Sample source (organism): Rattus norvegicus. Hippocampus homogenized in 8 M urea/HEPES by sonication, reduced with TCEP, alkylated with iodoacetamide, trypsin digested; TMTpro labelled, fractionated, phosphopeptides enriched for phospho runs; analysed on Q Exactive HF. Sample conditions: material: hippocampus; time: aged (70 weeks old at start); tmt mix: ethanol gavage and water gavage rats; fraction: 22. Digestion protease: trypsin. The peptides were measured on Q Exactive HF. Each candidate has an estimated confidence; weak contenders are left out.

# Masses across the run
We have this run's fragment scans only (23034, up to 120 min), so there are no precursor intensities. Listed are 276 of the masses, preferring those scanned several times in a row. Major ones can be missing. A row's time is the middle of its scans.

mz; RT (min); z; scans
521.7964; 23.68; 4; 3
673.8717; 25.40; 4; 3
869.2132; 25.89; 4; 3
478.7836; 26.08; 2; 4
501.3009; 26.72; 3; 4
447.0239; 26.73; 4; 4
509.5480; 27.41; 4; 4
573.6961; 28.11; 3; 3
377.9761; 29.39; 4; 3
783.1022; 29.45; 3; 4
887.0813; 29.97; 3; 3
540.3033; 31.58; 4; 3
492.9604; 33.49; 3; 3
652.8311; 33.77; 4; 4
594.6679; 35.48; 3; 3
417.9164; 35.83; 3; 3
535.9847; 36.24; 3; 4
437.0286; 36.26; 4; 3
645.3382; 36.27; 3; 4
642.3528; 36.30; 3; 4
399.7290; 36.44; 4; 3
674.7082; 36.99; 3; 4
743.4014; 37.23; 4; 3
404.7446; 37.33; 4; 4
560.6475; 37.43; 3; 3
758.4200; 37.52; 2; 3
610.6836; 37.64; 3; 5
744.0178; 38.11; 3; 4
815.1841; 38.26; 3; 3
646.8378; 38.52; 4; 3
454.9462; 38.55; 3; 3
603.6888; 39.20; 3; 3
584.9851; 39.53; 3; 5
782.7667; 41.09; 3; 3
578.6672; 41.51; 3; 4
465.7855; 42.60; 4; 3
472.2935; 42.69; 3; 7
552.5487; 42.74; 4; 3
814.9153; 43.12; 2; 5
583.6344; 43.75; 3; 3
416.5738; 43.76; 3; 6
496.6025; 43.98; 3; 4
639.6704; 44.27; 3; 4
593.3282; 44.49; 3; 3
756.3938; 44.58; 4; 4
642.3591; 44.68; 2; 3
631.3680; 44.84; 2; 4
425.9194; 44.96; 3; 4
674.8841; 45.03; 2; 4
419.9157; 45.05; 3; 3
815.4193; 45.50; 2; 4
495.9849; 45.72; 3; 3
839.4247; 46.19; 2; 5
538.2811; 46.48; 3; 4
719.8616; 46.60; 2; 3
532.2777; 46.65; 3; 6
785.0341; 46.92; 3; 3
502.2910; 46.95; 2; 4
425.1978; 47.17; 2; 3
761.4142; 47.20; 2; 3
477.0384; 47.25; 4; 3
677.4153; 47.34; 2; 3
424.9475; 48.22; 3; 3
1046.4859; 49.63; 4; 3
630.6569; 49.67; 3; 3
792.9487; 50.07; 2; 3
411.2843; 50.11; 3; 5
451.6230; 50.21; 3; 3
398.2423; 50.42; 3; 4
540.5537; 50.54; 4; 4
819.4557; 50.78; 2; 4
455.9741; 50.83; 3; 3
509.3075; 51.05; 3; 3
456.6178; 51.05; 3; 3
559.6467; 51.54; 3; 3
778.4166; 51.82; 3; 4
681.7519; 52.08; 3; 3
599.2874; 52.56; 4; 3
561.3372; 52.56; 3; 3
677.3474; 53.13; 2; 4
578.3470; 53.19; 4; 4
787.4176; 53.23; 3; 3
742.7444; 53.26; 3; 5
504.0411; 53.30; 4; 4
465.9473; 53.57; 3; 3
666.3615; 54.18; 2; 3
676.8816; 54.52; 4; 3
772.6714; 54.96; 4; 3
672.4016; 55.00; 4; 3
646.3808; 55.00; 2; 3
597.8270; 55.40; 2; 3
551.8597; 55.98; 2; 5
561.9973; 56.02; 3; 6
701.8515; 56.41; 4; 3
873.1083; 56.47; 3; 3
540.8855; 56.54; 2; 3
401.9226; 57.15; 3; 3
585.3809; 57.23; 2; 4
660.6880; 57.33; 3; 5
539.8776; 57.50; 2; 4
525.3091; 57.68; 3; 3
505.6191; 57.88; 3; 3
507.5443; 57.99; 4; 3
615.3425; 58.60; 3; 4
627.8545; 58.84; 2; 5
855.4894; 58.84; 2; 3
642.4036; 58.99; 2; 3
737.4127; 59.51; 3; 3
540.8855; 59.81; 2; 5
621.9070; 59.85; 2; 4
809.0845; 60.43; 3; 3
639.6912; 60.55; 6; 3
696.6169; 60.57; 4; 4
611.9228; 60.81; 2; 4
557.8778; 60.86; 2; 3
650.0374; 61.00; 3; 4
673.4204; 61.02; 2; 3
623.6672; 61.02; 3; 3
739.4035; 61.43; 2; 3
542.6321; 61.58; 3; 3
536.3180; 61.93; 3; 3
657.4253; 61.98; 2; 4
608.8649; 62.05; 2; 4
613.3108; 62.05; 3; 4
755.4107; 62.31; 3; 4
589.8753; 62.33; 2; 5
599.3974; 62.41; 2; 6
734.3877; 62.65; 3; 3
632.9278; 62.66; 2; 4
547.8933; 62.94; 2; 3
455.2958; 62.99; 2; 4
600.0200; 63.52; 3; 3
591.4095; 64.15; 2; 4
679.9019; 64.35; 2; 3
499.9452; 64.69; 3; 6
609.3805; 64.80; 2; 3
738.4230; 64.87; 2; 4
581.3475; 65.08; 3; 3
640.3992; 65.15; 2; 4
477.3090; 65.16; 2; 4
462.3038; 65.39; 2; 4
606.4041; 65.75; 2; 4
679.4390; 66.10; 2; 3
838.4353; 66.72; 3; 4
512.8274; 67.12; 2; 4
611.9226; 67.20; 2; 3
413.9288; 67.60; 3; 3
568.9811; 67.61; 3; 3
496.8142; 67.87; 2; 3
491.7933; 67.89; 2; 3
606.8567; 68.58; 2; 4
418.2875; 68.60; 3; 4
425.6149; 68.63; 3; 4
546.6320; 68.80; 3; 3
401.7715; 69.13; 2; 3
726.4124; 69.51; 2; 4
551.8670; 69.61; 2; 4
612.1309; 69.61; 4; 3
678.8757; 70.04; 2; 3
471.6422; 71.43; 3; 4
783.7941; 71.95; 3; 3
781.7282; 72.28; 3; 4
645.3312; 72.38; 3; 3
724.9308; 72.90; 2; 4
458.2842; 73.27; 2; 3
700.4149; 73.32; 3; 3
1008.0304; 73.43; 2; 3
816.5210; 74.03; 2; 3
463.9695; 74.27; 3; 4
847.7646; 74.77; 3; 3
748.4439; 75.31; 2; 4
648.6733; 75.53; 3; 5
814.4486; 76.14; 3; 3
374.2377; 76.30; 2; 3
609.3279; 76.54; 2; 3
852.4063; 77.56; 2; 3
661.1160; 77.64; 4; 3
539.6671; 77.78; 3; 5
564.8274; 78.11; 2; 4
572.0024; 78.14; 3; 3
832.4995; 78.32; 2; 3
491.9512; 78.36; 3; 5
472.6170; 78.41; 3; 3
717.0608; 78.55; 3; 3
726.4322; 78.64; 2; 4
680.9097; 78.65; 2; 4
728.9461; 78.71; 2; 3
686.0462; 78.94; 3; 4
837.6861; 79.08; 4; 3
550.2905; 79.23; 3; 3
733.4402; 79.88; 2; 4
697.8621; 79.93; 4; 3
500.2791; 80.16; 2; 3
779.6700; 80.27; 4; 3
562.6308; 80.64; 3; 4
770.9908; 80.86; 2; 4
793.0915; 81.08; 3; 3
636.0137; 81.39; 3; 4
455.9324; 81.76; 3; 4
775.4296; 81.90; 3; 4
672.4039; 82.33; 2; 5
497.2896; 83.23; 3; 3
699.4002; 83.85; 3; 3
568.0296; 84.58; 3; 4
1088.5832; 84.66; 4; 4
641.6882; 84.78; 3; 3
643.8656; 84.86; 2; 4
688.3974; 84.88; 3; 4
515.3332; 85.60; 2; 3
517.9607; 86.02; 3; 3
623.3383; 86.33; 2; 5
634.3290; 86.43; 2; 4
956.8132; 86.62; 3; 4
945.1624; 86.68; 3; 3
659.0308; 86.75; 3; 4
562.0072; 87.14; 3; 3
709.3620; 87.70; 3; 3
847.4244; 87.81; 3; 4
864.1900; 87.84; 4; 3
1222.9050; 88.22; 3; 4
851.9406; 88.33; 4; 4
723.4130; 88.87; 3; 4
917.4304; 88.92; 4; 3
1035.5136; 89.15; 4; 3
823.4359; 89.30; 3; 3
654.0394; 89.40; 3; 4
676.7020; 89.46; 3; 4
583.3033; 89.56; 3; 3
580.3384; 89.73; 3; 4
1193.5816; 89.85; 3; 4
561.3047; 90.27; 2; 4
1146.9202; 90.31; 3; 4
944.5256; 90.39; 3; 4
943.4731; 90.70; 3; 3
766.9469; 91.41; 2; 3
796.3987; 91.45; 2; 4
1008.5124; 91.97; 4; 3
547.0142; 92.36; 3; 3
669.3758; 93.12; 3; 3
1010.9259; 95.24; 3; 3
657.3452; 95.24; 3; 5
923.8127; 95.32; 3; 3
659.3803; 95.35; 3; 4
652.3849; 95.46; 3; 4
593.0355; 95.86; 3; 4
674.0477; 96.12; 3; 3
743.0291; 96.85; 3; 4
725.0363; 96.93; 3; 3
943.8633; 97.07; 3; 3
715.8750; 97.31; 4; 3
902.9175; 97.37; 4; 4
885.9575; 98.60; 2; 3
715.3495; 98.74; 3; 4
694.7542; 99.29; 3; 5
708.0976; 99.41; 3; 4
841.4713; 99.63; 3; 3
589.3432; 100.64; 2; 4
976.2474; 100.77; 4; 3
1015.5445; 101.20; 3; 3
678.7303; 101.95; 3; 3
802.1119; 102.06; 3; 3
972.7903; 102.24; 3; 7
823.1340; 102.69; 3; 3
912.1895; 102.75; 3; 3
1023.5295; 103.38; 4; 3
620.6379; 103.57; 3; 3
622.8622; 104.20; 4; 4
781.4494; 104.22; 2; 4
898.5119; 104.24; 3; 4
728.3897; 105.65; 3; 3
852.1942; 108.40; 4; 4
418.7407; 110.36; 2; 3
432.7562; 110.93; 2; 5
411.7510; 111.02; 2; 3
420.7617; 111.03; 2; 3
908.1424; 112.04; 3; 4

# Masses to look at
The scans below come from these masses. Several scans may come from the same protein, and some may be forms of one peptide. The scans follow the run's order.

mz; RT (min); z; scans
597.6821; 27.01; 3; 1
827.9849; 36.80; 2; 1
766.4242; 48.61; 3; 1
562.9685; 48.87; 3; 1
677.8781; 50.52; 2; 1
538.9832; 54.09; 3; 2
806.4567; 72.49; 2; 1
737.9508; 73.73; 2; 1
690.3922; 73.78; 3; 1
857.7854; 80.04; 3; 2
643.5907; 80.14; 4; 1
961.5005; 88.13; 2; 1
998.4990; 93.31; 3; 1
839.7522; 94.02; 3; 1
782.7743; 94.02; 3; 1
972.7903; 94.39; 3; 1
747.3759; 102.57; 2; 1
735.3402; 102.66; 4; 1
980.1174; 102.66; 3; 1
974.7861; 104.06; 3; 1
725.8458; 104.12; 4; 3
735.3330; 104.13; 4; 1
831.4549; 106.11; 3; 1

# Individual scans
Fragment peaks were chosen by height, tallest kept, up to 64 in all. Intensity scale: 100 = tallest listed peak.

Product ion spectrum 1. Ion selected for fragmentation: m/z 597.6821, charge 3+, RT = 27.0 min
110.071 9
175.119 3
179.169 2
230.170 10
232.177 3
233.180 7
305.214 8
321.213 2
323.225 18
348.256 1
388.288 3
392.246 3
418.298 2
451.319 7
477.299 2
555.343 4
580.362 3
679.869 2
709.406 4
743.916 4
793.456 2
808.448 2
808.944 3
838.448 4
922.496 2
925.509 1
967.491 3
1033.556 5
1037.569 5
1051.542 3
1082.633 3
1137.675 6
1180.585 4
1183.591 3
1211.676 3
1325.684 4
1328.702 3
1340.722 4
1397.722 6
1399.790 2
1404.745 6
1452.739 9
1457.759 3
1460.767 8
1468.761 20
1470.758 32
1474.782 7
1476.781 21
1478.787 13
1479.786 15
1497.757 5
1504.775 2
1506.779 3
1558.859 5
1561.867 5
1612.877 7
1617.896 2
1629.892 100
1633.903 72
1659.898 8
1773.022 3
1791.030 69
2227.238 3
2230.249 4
Proposed peptide: (tmtpro)-SK(tmtpro)EEEEK(tmtpro), probability 90%
From: Rab-like protein 6 (Rabl6, A6JT87)
Fragment ions:
mz,ion
305.214,tag ion
392.246,b1
451.319,y1
477.299,b3²⁺
580.362,y2
709.406,y3
838.448,y4
967.491,y5
1082.633,b4
1211.676,b5
1340.722,b6
1399.790,y6
1791.030,precursor

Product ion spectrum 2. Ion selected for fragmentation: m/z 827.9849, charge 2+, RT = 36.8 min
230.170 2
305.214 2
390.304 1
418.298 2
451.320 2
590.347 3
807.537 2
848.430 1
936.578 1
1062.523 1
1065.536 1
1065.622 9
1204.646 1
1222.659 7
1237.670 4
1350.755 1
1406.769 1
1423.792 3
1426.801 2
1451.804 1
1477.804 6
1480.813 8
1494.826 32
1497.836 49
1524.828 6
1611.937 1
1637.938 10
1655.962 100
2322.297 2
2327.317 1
Proposed peptide: (tmtpro)-LGDEETVRK(tmtpro), probability 90%
From: Phosphoglycerate mutase 1 (Pgam1, P25113) (or a close relative)
Fragment ions:
mz,ion
305.214,tag ion
390.304,a1
418.298,b1
451.320,y1
590.347,b3
807.537,y4
848.430,b5
936.578,y5
1065.622,y6
1204.646,b8
1237.670,y8

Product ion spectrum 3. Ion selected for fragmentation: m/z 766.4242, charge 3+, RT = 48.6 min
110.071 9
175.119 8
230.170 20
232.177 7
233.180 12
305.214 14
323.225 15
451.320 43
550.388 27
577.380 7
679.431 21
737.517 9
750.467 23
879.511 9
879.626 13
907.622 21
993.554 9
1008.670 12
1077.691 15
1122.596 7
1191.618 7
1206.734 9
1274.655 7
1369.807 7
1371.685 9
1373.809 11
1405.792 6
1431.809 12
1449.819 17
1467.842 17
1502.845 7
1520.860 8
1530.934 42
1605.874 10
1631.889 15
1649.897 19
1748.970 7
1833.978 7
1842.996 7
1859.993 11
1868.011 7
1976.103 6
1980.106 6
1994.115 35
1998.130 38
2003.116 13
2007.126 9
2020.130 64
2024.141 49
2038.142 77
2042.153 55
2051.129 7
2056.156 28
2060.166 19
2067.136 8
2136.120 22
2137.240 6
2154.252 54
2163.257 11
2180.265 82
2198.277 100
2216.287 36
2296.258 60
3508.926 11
Proposed peptide: (tmtpro)-K(tmtpro)GITS(ph)ENEAEVK(tmtpro), probability 98%
From: Wolframin ER transmembrane glycoprotein (Wfs1, E9PT53)
Fragment ions:
mz,ion
305.214,tag ion
451.320,y1
550.388,y2
679.431,y3
737.517,b1
750.467,y4
879.511,y5
879.626,a3
907.622,b3
993.554,y6
1008.670,b4
1077.691,b5-H3PO4
1122.596,y7
1191.618,y8-H3PO4
1206.734,b6-H3PO4
1449.819,b8-H3PO4
1520.860,b9-H3PO4
1649.897,b10-H3PO4
1748.970,b11-H3PO4

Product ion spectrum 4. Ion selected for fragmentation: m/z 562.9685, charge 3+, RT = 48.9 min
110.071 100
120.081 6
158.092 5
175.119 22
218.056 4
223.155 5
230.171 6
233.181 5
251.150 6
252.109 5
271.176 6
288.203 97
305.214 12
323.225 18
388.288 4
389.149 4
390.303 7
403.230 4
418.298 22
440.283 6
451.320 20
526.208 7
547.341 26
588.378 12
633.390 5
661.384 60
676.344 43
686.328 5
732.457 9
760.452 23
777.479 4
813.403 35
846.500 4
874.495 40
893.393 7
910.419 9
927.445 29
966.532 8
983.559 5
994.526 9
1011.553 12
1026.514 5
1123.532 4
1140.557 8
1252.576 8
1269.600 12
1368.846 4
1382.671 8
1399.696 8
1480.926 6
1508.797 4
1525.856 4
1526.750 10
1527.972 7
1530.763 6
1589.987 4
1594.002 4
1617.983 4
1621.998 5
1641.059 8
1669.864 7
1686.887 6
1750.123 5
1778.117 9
Proposed peptide: (tmtpro)-IENVNHLC(cam)DLR, probability 99%
From: Leucine-rich repeat-containing protein 49 (Lrrc49, F7FG58)
Fragment ions:
mz,ion
110.071,H immonium
158.092,y1-NH3
175.119,y1
223.155,internal HL-CO
251.150,internal HL
252.109,internal NH
271.176,y2-NH3
288.203,y2
305.214,tag ion
389.149,internal LC(cam)D
390.303,a1
403.230,y3
418.298,b1
526.208,internal HLC(cam)D
547.341,b2
633.390,a3
661.384,b3
676.344,y5
732.457,a4
760.452,b4
813.403,y6
846.500,a5
874.495,b5
910.419,y7-NH3
927.445,y7
983.559,a6
994.526,b6-NH3
1011.553,b6
1026.514,y8
1123.532,y9-NH3
1140.557,y9
1252.576,y10-NH3
1269.600,y10
1382.671,b9-NH3
1399.696,b9
1686.887,precursor

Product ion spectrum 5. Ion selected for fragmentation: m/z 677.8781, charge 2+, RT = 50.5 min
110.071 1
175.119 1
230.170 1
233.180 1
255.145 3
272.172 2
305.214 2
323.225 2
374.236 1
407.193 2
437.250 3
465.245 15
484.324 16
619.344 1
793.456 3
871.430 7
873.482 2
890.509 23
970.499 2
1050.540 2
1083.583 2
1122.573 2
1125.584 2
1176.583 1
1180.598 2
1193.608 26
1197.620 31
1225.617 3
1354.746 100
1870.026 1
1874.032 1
Proposed peptide: (tmtpro)-C(cam)PPPDVLPR, probability 99%
From: G-protein-signaling modulator 1 (Gpsm1, Q9R080)
Fragment ions:
mz,ion
175.119,y1
255.145,y2-NH3
272.172,y2
305.214,tag ion
407.193,internal PPPD
437.250,a1
465.245,b1
484.324,y4
619.344,internal PPPDVL
793.456,y7
871.430,b5
873.482,y8-NH3
890.509,y8
970.499,b6
1083.583,b7
1354.746,precursor

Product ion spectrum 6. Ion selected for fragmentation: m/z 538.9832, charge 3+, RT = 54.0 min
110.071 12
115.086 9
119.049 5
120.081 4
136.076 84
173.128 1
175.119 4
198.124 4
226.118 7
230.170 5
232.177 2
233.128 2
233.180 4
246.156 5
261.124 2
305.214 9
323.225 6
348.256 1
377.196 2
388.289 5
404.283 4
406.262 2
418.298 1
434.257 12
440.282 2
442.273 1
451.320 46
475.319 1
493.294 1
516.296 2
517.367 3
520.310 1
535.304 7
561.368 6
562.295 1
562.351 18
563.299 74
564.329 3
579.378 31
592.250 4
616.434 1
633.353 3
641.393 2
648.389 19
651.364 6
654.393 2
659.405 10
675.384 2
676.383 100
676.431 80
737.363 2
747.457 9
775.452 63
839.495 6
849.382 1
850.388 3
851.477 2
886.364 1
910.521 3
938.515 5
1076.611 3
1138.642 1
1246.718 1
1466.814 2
Proposed peptide: (tmtpro)-EEIVYPQK(tmtpro) as its M+1 isotope, probability 99%
From: Solute carrier family 53 member 1 (Xpr1, A0A8I6GL93)
Fragment ions:
mz,ion
136.076,Y immonium
198.124,internal PQ-CO
226.118,internal PQ
233.128,internal YP-CO
261.124,internal YP
305.214,tag ion
406.262,a1
434.257,b1
451.320,y1
535.304,a2
561.368,y2-H2O
562.351,y2-NH3
563.299,b2
579.378,y2
648.389,a3
659.405,y3-NH3
676.383,b3
676.431,y3
747.457,a4
775.452,b4
839.495,y4
910.521,a5
938.515,b5

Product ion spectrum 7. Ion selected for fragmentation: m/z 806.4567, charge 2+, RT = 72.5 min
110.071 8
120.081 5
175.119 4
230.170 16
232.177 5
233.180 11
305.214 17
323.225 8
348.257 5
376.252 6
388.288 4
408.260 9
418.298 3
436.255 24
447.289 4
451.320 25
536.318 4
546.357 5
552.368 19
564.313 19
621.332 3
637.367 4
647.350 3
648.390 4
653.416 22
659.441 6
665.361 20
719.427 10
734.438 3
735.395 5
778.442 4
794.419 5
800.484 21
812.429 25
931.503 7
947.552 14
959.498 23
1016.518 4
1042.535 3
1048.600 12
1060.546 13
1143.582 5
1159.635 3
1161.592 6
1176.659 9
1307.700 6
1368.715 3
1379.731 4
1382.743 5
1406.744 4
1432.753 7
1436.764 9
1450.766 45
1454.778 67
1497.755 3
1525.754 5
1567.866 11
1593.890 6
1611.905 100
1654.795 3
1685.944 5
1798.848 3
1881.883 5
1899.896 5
Proposed peptide: (tmtpro)-MQTFFTTK(tmtpro), probability 99%
From: Solute carrier family 24 member 4 (Slc24a4, A0A0G2K3S9)
Fragment ions:
mz,ion
120.081,F immonium
305.214,tag ion
408.260,a1
436.255,b1
451.320,y1
536.318,a2
552.368,y2
564.313,b2
637.367,a3
647.350,b3-H2O
653.416,y3
665.361,b3
794.419,b4-H2O
800.484,y4
812.429,b4
931.503,a5
947.552,y5
959.498,b5
1042.535,b6-H2O
1048.600,y6
1060.546,b6
1143.582,b7-H2O
1159.635,y7-NH3
1161.592,b7
1176.659,y7
1611.905,precursor

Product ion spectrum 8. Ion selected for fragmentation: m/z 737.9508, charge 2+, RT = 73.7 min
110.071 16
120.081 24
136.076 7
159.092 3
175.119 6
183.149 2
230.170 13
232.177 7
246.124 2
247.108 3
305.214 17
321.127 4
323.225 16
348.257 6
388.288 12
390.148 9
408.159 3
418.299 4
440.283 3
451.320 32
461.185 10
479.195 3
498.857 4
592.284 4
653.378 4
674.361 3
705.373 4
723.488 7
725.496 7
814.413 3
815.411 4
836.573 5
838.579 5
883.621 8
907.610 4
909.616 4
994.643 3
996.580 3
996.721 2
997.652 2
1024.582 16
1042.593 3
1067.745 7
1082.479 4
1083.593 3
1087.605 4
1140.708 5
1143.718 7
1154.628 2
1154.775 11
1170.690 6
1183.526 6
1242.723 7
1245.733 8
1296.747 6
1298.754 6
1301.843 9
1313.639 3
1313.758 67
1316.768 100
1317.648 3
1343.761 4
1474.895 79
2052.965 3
Proposed peptide: (ac)-MFSALK(tmtpro)K(tmtpro), probability 99%
From: Rab-like protein 6 (Rabl6, A6JT87)
Fragment ions:
mz,ion
120.081,F immonium
305.214,tag ion
321.127,b2
390.148,b3-H2O
408.159,b3
451.320,y1
461.185,b4-H2O
479.195,b4
592.284,b5
883.621,y2
1024.582,b6
1067.745,y4
1154.775,y5
1301.843,y6
1474.895,precursor

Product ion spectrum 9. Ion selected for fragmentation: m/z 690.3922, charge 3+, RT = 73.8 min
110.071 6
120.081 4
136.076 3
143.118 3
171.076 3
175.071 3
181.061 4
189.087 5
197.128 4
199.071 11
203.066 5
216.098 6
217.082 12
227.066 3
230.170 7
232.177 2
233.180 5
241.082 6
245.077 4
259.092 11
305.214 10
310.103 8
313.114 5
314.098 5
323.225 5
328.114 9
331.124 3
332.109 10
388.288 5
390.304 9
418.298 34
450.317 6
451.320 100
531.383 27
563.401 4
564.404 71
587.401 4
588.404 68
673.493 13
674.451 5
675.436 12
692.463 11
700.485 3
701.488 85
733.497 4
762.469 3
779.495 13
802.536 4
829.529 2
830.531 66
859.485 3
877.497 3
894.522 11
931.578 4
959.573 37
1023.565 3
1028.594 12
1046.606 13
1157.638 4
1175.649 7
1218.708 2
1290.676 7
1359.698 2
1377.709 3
Proposed peptide: (tmtpro)-IIGIEESEDSQLK(tmtpro), probability 50%; (tmtpro)-ILGIEESEDSQLK(tmtpro), probability 50%
From: LINE-1 retrotransposable element ORF1 protein (Q6TXE2)
Fragment ions, assuming the first:
mz,ion
175.071,internal DS-CO
189.087,internal ES-CO
199.071,internal ES-H2O
203.066,internal DS
216.098,internal SQ
217.082,internal ES
227.066,internal ED-H2O
241.082,internal EE-H2O
245.077,internal ED
259.092,internal EE
305.214,tag ion
313.114,internal DSQ-H2O
314.098,internal SED-H2O
331.124,internal DSQ
332.109,internal SED
390.304,a1
418.298,b1
451.320,y1
531.383,b2
564.404,y2
588.404,b3
673.493,a4
674.451,y3-H2O
675.436,y3-NH3
692.463,y3
701.488,b4
762.469,y4-NH3
779.495,y4
802.536,a5
830.531,b5
877.497,y5-NH3
894.522,y5
931.578,a6
959.573,b6
1023.565,y6
1028.594,b7-H2O
1046.606,b7
1157.638,b8-H2O
1175.649,b8
1290.676,b9
1359.698,b10-H2O
1377.709,b10

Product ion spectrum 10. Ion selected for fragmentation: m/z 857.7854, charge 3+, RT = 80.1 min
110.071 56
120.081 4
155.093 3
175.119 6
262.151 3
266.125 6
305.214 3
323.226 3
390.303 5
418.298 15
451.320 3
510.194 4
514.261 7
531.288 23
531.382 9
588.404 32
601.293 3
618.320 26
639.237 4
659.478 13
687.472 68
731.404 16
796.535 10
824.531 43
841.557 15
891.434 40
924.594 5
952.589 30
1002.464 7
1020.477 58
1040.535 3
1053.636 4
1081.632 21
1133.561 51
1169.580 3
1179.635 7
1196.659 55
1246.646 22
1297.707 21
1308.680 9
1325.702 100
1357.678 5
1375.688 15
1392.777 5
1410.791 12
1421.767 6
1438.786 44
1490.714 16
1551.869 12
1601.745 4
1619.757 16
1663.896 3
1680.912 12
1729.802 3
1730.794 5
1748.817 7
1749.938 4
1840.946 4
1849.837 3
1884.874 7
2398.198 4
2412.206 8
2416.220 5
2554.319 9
Proposed peptide: (tmtpro)-IIGVHQEDELLEC(cam)LSPATSR, probability 99%
From: Ubiquitin carboxyl-terminal hydrolase 7 (Usp7, Q4VSI4)
Fragment ions:
mz,ion
110.071,H immonium
175.119,y1
262.151,y2
266.125,internal HQ
305.214,tag ion
390.303,a1
418.298,b1
510.194,internal HQED
514.261,y5-NH3
531.288,y5
531.382,b2
588.404,b3
601.293,y6-NH3
618.320,y6
659.478,a4
687.472,b4
731.404,y7
796.535,a5
824.531,b5
891.434,y8
924.594,a6
952.589,b6
1002.464,y9-H2O
1020.477,y9
1053.636,a7
1081.632,b7
1133.561,y10
1179.635,b8-NH3
1196.659,b8
1246.646,y11
1297.707,a9
1308.680,b9-NH3
1325.702,b9
1357.678,y12-H2O
1375.688,y12
1410.791,a10
1421.767,b10-NH3
1438.786,b10
1490.714,y13
1551.869,b11
1601.745,y14-H2O
1619.757,y14
1663.896,b12-NH3
1680.912,b12
1729.802,y15-H2O
1730.794,y15-NH3
1840.946,b13
1884.874,y16

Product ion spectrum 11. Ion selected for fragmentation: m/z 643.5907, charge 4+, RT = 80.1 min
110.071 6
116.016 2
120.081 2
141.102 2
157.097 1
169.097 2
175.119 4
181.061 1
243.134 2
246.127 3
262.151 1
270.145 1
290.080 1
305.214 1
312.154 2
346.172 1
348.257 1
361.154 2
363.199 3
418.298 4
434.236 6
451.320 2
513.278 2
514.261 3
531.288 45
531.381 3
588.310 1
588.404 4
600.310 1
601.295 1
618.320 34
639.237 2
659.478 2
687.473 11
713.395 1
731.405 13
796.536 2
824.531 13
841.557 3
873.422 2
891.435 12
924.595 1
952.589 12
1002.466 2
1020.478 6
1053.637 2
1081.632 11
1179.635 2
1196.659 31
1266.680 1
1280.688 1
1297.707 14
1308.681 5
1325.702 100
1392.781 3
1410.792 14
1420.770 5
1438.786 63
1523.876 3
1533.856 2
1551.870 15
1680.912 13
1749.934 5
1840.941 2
Same neutral mass as scan 10, at another charge and at about the same time. Shared peaks include that scan's b13, y1, y2, y5, y6, y7, y8 and y9.
Proposed peptide: (tmtpro)-IIGVHQEDELLEC(cam)LSPATSR, probability 99%
From: Ubiquitin carboxyl-terminal hydrolase 7 (Usp7, Q4VSI4)
Fragment ions:
mz,ion
110.071,H immonium
141.102,internal PA-CO
157.097,internal GV
169.097,internal PA
175.119,y1
243.134,internal EL
262.151,y2
270.145,internal PAT
290.080,internal EC(cam)
305.214,tag ion
346.172,y3-NH3
361.154,internal C(cam)LS
363.199,y3
418.298,b1
434.236,y4
513.278,y5-H2O
514.261,y5-NH3
531.288,y5
531.381,b2
588.404,b3
600.310,y6-H2O
601.295,y6-NH3
618.320,y6
659.478,a4
687.473,b4
713.395,y7-H2O
731.405,y7
796.536,a5
824.531,b5
873.422,y8-H2O
891.435,y8
924.595,a6
952.589,b6
1002.466,y9-H2O
1020.478,y9
1053.637,a7
1081.632,b7
1179.635,b8-NH3
1196.659,b8
1297.707,a9
1308.681,b9-NH3
1325.702,b9
1410.792,a10
1420.770,b10-H2O
1438.786,b10
1523.876,a11
1533.856,b11-H2O
1551.870,b11
1680.912,b12
1840.941,b13

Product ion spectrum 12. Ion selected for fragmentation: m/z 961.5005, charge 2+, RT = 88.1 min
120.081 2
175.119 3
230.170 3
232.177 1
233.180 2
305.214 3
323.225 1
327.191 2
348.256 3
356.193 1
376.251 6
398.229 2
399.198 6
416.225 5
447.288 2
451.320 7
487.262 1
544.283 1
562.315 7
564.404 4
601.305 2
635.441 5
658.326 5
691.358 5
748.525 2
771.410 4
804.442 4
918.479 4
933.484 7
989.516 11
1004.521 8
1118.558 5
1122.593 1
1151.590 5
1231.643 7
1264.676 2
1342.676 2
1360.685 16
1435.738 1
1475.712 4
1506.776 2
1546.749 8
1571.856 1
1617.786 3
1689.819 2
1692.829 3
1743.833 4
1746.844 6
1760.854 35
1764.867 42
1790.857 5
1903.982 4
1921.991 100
Proposed peptide: (tmtpro)-AADELEAFLGGGAPGSR, probability 99%
From: Rab-like protein 6 (Rabl6, A6JT87)
Fragment ions:
mz,ion
120.081,F immonium
175.119,y1
305.214,tag ion
348.256,a1
376.251,b1
399.198,y4-NH3
416.225,y4
447.288,b2
487.262,y5
544.283,y6
562.315,b3
601.305,y7
658.326,y8
691.358,b4
771.410,y9
804.442,b5
918.479,y10
933.484,b6
989.516,y11
1004.521,b7
1118.558,y12
1151.590,b8
1231.643,y13
1264.676,b9
1342.676,y14-H2O
1360.685,y14
1435.738,b12
1475.712,y15
1506.776,b13
1546.749,y16
1921.991,precursor

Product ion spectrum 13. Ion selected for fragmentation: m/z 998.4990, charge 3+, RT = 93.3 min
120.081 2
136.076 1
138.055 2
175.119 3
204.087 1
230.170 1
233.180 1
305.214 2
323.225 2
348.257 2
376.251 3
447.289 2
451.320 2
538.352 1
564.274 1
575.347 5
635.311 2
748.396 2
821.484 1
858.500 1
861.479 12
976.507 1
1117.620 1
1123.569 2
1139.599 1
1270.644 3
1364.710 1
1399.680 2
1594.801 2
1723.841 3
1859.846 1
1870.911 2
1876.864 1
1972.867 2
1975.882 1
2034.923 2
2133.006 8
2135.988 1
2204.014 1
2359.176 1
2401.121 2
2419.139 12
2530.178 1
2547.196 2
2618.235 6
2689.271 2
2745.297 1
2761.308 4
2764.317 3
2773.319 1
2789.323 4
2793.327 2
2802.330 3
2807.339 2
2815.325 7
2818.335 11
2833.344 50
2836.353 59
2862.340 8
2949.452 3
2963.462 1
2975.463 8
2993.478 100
Proposed peptide: (tmtpro)-AAQPSVTASPQTEEFFDLIASSQSR plus a sodium ion in place of a proton (+21.982 Da), site not determined, probability 90%
From: G-protein-signaling modulator 1 (Gpsm1, Q9R080)
Fragment ions:
mz,ion
120.081,F immonium
175.119,y1
305.214,tag ion
348.257,a1
376.251,b1
447.289,b2
564.274,y5
575.347,b3
635.311,y6
748.396,y7
858.500,b6
861.479,y8
976.507,y9
1117.620,b9
1123.569,y10
1270.644,y11
1399.680,y12
1594.801,b13
1723.841,b14
1859.846,y16-NH3
1870.911,b15
1876.864,y16
2034.923,y18
2133.006,b17
2135.988,y19
2359.176,b19
2401.121,y22-H2O
2419.139,y22
2530.178,y23-NH3
2547.196,y23
2618.235,y24
2802.330,b24-NH3
2993.478,precursor

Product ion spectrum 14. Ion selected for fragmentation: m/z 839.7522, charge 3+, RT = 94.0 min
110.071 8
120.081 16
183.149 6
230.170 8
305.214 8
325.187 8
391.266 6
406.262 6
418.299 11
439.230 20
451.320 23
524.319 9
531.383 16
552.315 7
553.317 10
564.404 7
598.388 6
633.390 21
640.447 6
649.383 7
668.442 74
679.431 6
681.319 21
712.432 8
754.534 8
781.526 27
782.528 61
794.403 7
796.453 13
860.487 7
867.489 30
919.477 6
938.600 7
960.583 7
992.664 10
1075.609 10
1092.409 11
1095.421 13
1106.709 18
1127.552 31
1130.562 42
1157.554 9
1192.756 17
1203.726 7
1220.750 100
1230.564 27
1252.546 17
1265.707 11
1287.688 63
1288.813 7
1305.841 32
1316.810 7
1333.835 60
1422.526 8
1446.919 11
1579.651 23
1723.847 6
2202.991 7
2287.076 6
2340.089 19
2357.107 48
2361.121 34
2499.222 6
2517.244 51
Proposed peptide: (tmtpro)-TC(cam)DISFSDPDDLLNFK(tmtpro), carrying a sodium ion in place of a proton (+21.982 Da) at an undetermined site, probability 90%
From: Charged multivesicular body protein 2A (Ube2m, A0A8I5ZYZ8)
Fragment ions:
mz,ion
120.081,F immonium
305.214,tag ion
406.262,b1
451.320,y1
598.388,y2
681.319,b3
712.432,y3
794.403,b4
938.600,y5
1075.609,y6
1230.564,b8
1287.688,y8
1579.651,b11
1723.847,y12
2517.244,precursor

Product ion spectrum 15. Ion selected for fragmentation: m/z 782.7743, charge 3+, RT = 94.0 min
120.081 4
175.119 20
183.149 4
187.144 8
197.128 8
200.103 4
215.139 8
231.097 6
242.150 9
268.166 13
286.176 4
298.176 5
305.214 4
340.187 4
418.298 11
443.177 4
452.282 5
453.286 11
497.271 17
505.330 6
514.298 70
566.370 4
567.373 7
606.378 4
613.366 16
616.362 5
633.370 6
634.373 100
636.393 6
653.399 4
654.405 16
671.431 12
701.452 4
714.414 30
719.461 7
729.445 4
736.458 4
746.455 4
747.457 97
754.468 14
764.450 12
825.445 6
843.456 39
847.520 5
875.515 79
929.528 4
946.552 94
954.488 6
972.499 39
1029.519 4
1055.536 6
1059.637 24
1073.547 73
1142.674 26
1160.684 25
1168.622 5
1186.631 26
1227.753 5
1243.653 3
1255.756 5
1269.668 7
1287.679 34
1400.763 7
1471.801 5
Proposed peptide: (tmtpro)-LSEIQALTLTEETVPLER, probability 99%
From: Protein arginine methyltransferase NDUFAF7, mitochondrial (Ndufaf7, Q5XI79)
Fragment ions:
mz,ion
175.119,y1
187.144,internal LT-CO
197.128,internal VP
200.103,internal QA
215.139,internal LT
231.097,internal TE
242.150,internal IQ
268.166,internal ALT-H2O
286.176,internal ALT
298.176,internal TVP
305.214,tag ion
340.187,internal PLE
418.298,b1
497.271,y4-NH3
505.330,b2
514.298,y4
606.378,a3
613.366,y5
616.362,b3-H2O
634.373,b3
714.414,y6
719.461,a4
729.445,b4-H2O
747.457,b4
825.445,y7-H2O
843.456,y7
847.520,a5
875.515,b5
929.528,b6-NH3
946.552,b6
954.488,y8-H2O
972.499,y8
1055.536,y9-H2O
1059.637,b7
1073.547,y9
1142.674,b8-H2O
1160.684,b8
1168.622,y10-H2O
1186.631,y10
1255.756,b9-H2O
1269.668,y11-H2O
1287.679,y11
1400.763,y12
1471.801,y13

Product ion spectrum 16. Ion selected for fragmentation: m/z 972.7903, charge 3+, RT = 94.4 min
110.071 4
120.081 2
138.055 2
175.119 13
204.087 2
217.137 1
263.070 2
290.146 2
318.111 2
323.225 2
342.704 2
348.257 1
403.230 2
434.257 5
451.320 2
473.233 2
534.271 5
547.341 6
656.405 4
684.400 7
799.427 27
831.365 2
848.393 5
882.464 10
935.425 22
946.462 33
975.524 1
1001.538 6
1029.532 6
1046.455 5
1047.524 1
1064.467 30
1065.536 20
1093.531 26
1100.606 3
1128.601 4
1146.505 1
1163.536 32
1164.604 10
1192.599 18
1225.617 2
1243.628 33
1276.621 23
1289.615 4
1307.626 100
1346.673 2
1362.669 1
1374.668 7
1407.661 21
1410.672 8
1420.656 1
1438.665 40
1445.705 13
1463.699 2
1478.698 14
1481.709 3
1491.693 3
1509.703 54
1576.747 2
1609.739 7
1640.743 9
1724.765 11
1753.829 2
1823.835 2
Proposed peptide: (tmtpro)-ELHDM(ox)FVDMAMLVESQGEMIDR, probability 99%
From: Syntaxin-1B (Stx1b, P61265)
Fragment ions:
mz,ion
110.071,H immonium
120.081,F immonium
175.119,y1
263.070,internal DM(ox)
290.146,y2
318.111,internal DMA
342.704,b3²⁺
403.230,y3
434.257,b1
534.271,y4
547.341,b2
656.405,a3
684.400,b3
799.427,b4
831.365,y7-NH3
848.393,y7
882.464,b5-CH4SO
935.425,y8
946.462,b5
1029.532,b6-CH4SO
1046.455,y9-H2O
1064.467,y9
1065.536,a6
1093.531,b6
1128.601,b7-CH4SO
1146.505,y10-NH3
1163.536,y10
1164.604,a7
1192.599,b7
1243.628,b8-CH4SO
1276.621,y11
1289.615,b8-H2O
1307.626,b8
1374.668,b9-CH4SO
1407.661,y12
1410.672,a9
1420.656,b9-H2O
1438.665,b9
1445.705,b10-CH4SO
1478.698,y13
1481.709,a10
1491.693,b10-H2O
1509.703,b10
1576.747,b11-CH4SO
1609.739,y14
1640.743,b11
1724.765,y15
1753.829,b12
1823.835,y16

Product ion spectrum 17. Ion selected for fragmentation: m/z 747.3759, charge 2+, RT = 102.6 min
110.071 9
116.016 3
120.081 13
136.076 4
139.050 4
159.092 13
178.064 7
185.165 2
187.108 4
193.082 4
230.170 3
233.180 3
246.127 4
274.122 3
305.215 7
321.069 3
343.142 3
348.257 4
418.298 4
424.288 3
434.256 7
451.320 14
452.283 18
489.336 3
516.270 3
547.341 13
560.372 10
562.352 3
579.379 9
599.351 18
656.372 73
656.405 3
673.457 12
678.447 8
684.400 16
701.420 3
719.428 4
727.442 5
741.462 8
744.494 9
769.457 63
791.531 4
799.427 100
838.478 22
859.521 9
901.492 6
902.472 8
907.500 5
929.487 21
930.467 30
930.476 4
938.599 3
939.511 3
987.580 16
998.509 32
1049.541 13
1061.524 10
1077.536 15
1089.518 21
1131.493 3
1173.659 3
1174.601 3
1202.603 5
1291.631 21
Proposed peptide: (tmtpro)-FFGLC(cam)C(cam)LVSS, probability 99%
From: Regulator of G-protein signaling 7-binding protein (Rgs7bp, Q5FVH8)
Fragment ions:
mz,ion
120.081,F immonium
193.082,y2
305.215,tag ion
424.288,a1
452.283,b1
599.351,b2
656.372,b3
741.462,a4
769.457,b4
901.492,a5
929.487,b5
1061.524,a6
1089.518,b6
1174.601,a7
1202.603,b7

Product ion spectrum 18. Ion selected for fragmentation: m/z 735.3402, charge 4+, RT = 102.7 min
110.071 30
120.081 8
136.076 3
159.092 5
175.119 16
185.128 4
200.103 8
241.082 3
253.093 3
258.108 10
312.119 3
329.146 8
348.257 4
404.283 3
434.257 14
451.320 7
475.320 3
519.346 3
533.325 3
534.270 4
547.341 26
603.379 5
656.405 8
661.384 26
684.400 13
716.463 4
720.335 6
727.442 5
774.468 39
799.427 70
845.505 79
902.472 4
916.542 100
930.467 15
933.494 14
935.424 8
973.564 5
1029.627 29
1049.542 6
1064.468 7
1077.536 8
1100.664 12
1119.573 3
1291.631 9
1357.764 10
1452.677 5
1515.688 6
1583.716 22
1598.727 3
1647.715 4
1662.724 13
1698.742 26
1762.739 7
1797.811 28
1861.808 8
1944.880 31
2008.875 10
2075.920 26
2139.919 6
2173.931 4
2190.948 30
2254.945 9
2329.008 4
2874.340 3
Proposed peptide: unassigned

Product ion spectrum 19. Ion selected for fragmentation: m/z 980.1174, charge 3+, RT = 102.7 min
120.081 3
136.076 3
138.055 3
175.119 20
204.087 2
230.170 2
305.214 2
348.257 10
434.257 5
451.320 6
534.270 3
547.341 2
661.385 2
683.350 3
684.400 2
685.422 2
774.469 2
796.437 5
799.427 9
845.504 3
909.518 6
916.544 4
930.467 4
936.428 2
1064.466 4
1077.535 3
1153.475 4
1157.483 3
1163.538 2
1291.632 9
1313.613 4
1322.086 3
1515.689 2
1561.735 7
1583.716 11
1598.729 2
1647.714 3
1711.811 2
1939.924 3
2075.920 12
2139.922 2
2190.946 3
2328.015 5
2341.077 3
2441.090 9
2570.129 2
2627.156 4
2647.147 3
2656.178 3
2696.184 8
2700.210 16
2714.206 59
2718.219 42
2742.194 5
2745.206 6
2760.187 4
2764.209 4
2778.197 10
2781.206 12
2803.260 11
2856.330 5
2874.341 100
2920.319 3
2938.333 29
Proposed peptide: (tmtpro)-ELHDMFVDMAM(ox)LVESQGEMIDR + a sodium ion in place of a proton (+21.982 Da) (site open), probability 35%
From: Syntaxin-1B (Stx1b, P61265), if the peptide is right
Fragment ions:
mz,ion
120.081,F immonium
175.119,y1
305.214,tag ion
434.257,b1
534.270,y4
547.341,b2
684.400,b3
799.427,b4
930.467,b5
1064.466,y9
1077.535,b6
1163.538,y10
1313.613,b8
1515.689,b10
1561.735,y14-CH4SO
1598.729,b11-CH4SO
1711.811,b12-CH4SO
1939.924,b14-CH4SO
2075.920,y18-CH4SO
2139.922,y18
2190.946,y19-CH4SO
2328.015,y20-CH4SO
2341.077,b18-CH4SO
2441.090,y21-CH4SO
2764.209,b21
2938.333,precursor

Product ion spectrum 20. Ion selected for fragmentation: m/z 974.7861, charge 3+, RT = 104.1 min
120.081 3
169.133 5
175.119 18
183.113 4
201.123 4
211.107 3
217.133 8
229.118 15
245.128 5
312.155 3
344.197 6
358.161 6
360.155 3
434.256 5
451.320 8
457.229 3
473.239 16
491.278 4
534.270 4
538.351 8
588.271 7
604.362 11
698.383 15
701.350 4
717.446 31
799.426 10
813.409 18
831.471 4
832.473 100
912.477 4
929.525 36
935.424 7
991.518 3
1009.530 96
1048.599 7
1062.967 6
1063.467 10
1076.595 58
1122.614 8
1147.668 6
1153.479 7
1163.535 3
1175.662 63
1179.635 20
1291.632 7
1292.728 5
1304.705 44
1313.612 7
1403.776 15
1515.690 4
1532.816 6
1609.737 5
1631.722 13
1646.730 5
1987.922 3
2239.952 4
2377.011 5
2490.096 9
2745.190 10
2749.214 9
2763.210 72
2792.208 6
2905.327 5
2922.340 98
Proposed peptide: (tmtpro)-ELHDMFVDMAMLVESQGEMIDR with a sodium ion in place of a proton (+21.982 Da); the site is not settled, probability 40%
From: Syntaxin-1B (Stx1b, P61265), if the peptide is right
Fragment ions:
mz,ion
120.081,F immonium
175.119,y1
434.256,b1
534.270,y4
799.426,b4
935.424,y8
1163.535,y10
1313.612,b8
1515.690,b10
1609.737,y14
1646.730,b11
1987.922,b14
2922.340,precursor

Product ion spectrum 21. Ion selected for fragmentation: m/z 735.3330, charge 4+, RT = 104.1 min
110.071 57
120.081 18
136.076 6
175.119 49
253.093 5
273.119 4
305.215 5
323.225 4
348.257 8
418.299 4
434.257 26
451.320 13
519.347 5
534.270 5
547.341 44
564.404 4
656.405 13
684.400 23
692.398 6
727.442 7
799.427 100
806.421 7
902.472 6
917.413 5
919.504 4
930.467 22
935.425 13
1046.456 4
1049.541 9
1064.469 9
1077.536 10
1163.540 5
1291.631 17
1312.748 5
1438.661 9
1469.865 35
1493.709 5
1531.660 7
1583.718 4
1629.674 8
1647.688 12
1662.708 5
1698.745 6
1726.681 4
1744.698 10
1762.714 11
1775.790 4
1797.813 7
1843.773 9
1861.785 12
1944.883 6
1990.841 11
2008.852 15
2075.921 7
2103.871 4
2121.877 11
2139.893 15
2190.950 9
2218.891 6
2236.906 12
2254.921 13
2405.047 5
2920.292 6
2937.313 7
Proposed peptide: no confident match

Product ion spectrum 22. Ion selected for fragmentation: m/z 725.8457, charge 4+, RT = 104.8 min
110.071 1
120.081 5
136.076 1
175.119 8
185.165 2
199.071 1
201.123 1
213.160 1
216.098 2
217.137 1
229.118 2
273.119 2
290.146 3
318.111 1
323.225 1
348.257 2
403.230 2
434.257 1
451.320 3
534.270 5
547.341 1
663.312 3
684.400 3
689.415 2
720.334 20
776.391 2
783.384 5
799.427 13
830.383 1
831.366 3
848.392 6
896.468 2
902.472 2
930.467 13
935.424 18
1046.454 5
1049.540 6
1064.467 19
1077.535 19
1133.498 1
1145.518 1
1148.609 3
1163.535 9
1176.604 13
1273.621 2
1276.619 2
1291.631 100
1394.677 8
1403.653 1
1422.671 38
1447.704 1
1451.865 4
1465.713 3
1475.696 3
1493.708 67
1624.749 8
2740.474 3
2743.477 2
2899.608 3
Against scan 16, the neutral mass is about 16.00 Da lighter. The peaks in common include that scan's y2, y3, y4, y7, y8, y9, y10 and y11. Shifted by that mass: that scan's b5 to 930.467, b6 to 1077.535, b7 to 1176.604, b8 to 1291.631, b9 to 1422.671.
Proposed peptide: (tmtpro)-ELHDMFVDMAMLVESQGEMIDR, probability 99%
From: Syntaxin-1B (Stx1b, P61265)
Fragment ions:
mz,ion
110.071,H immonium
120.081,F immonium
175.119,y1
185.165,internal LV-CO
201.123,internal VE-CO
213.160,internal LV
216.098,internal SQ
229.118,internal VE
273.119,y2-NH3
290.146,y2
318.111,internal DMA
403.230,y3
434.257,b1
534.270,y4
547.341,b2
663.312,y5
684.400,b3
720.334,y6
799.427,b4
830.383,y7-H2O
831.366,y7-NH3
848.392,y7
902.472,a5
930.467,b5
935.424,y8
1046.454,y9-H2O
1049.540,a6
1064.467,y9
1077.535,b6
1145.518,y10-H2O
1148.609,a7
1163.535,y10
1176.604,b7
1273.621,b8-H2O
1276.619,y11
1291.631,b8
1394.677,a9
1422.671,b9
1465.713,a10
1475.696,b10-H2O
1493.708,b10
1624.749,b11

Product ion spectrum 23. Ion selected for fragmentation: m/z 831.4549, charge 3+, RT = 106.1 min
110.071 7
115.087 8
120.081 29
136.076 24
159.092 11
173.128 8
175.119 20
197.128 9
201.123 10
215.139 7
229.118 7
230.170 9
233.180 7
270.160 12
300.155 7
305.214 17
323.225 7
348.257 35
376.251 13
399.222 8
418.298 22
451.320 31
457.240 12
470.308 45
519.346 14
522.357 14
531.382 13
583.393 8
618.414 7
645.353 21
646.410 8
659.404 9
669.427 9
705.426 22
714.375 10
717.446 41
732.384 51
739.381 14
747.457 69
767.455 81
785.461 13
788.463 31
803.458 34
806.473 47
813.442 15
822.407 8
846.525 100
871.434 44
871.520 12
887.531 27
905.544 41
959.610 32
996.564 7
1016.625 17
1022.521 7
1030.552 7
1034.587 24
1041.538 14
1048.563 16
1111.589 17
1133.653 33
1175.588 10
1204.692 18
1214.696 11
Proposed peptide: (tmtpro)-TLWTVLDAIDQM(ox)W(ox)LPVVR, probability 90%
From: Phosphoglycerate mutase 1 (Pgam1, P25113)
Fragment ions:
mz,ion
159.092,W immonium
175.119,y1
300.155,internal LDA
305.214,tag ion
399.222,internal VLDA
470.308,y4
519.346,b2
583.393,y5
705.426,b3
785.461,y6
788.463,b4-H2O
806.473,b4
887.531,b5-H2O
905.544,b5
996.564,y8-CH4SO
1111.589,y9-CH4SO
1133.653,b7
1175.588,y9
1204.692,b8

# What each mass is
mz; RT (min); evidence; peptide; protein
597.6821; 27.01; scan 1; (tmtpro)-SK(tmtpro)EEEEK(tmtpro); Rabl6
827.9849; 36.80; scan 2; (tmtpro)-LGDEETVRK(tmtpro); Pgam1 (or a close relative)
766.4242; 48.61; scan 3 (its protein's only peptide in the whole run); (tmtpro)-K(tmtpro)GITS(ph)ENEAEVK(tmtpro); Wfs1 (rests on one peptide)
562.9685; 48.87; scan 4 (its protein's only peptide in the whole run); (tmtpro)-IENVNHLC(cam)DLR; Lrrc49 (rests on one peptide)
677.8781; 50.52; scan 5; (tmtpro)-C(cam)PPPDVLPR; Gpsm1
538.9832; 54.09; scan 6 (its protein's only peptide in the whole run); (tmtpro)-EEIVYPQK(tmtpro) as its M+1 isotope; Xpr1 (rests on one peptide)
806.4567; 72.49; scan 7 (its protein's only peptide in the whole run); (tmtpro)-MQTFFTTK(tmtpro); Slc24a4 (rests on one peptide)
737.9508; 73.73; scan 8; (ac)-MFSALK(tmtpro)K(tmtpro); Rabl6
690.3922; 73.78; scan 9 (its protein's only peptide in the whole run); (tmtpro)-IIGIEESEDSQLK(tmtpro) (I or L uncertain); LINE-1 retrotransposable element ORF1 protein (Q6TXE2) (rests on one peptide)
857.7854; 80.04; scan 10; (tmtpro)-IIGVHQEDELLEC(cam)LSPATSR; Usp7
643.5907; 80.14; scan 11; (tmtpro)-IIGVHQEDELLEC(cam)LSPATSR; Usp7
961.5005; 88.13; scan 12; (tmtpro)-AADELEAFLGGGAPGSR; Rabl6
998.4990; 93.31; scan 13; (tmtpro)-AAQPSVTASPQTEEFFDLIASSQSR plus a sodium ion in place of a proton (+21.982 Da), site not determined; Gpsm1
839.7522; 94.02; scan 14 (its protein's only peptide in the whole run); (tmtpro)-TC(cam)DISFSDPDDLLNFK(tmtpro) + a sodium ion in place of a proton (+21.982 Da) (site open); Ube2m (rests on one peptide)
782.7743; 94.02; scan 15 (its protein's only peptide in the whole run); (tmtpro)-LSEIQALTLTEETVPLER; Ndufaf7 (rests on one peptide)
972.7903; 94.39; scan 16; (tmtpro)-ELHDM(ox)FVDMAMLVESQGEMIDR; Stx1b
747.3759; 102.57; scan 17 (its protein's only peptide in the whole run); (tmtpro)-FFGLC(cam)C(cam)LVSS; Rgs7bp (rests on one peptide)
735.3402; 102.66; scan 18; not assigned; -
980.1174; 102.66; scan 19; (tmtpro)-ELHDMFVDMAM(ox)LVESQGEMIDR with a sodium ion in place of a proton (+21.982 Da); the site is not settled (only a guess); Stx1b, if the peptide is right
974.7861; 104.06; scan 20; (tmtpro)-ELHDMFVDMAMLVESQGEMIDR with a sodium ion in place of a proton (+21.982 Da) (unlocalised) (only a guess); Stx1b, if the peptide is right
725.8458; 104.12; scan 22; (tmtpro)-ELHDMFVDMAMLVESQGEMIDR; Stx1b
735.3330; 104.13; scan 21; not assigned; -
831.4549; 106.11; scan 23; (tmtpro)-TLWTVLDAIDQM(ox)W(ox)LPVVR; Pgam1

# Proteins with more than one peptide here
- Scans 1, 8 and 12: 3 peptides of Rab-like protein 6 (Rabl6, A6JT87). These scans cover residues 1-7, 664-670 and 705-721 of its 731 residues.
- Scans 2 and 23: 2 peptides of Phosphoglycerate mutase 1 (Pgam1, P25113). These scans cover residues 66-83 and 233-241 of its 254 residues. 1 of the peptides could also come from a close relative.
- Scans 5 and 13: 2 peptides of G-protein-signaling modulator 1 (Gpsm1, Q9R080). These scans cover residues 535-559 and 614-622 of its 673 residues.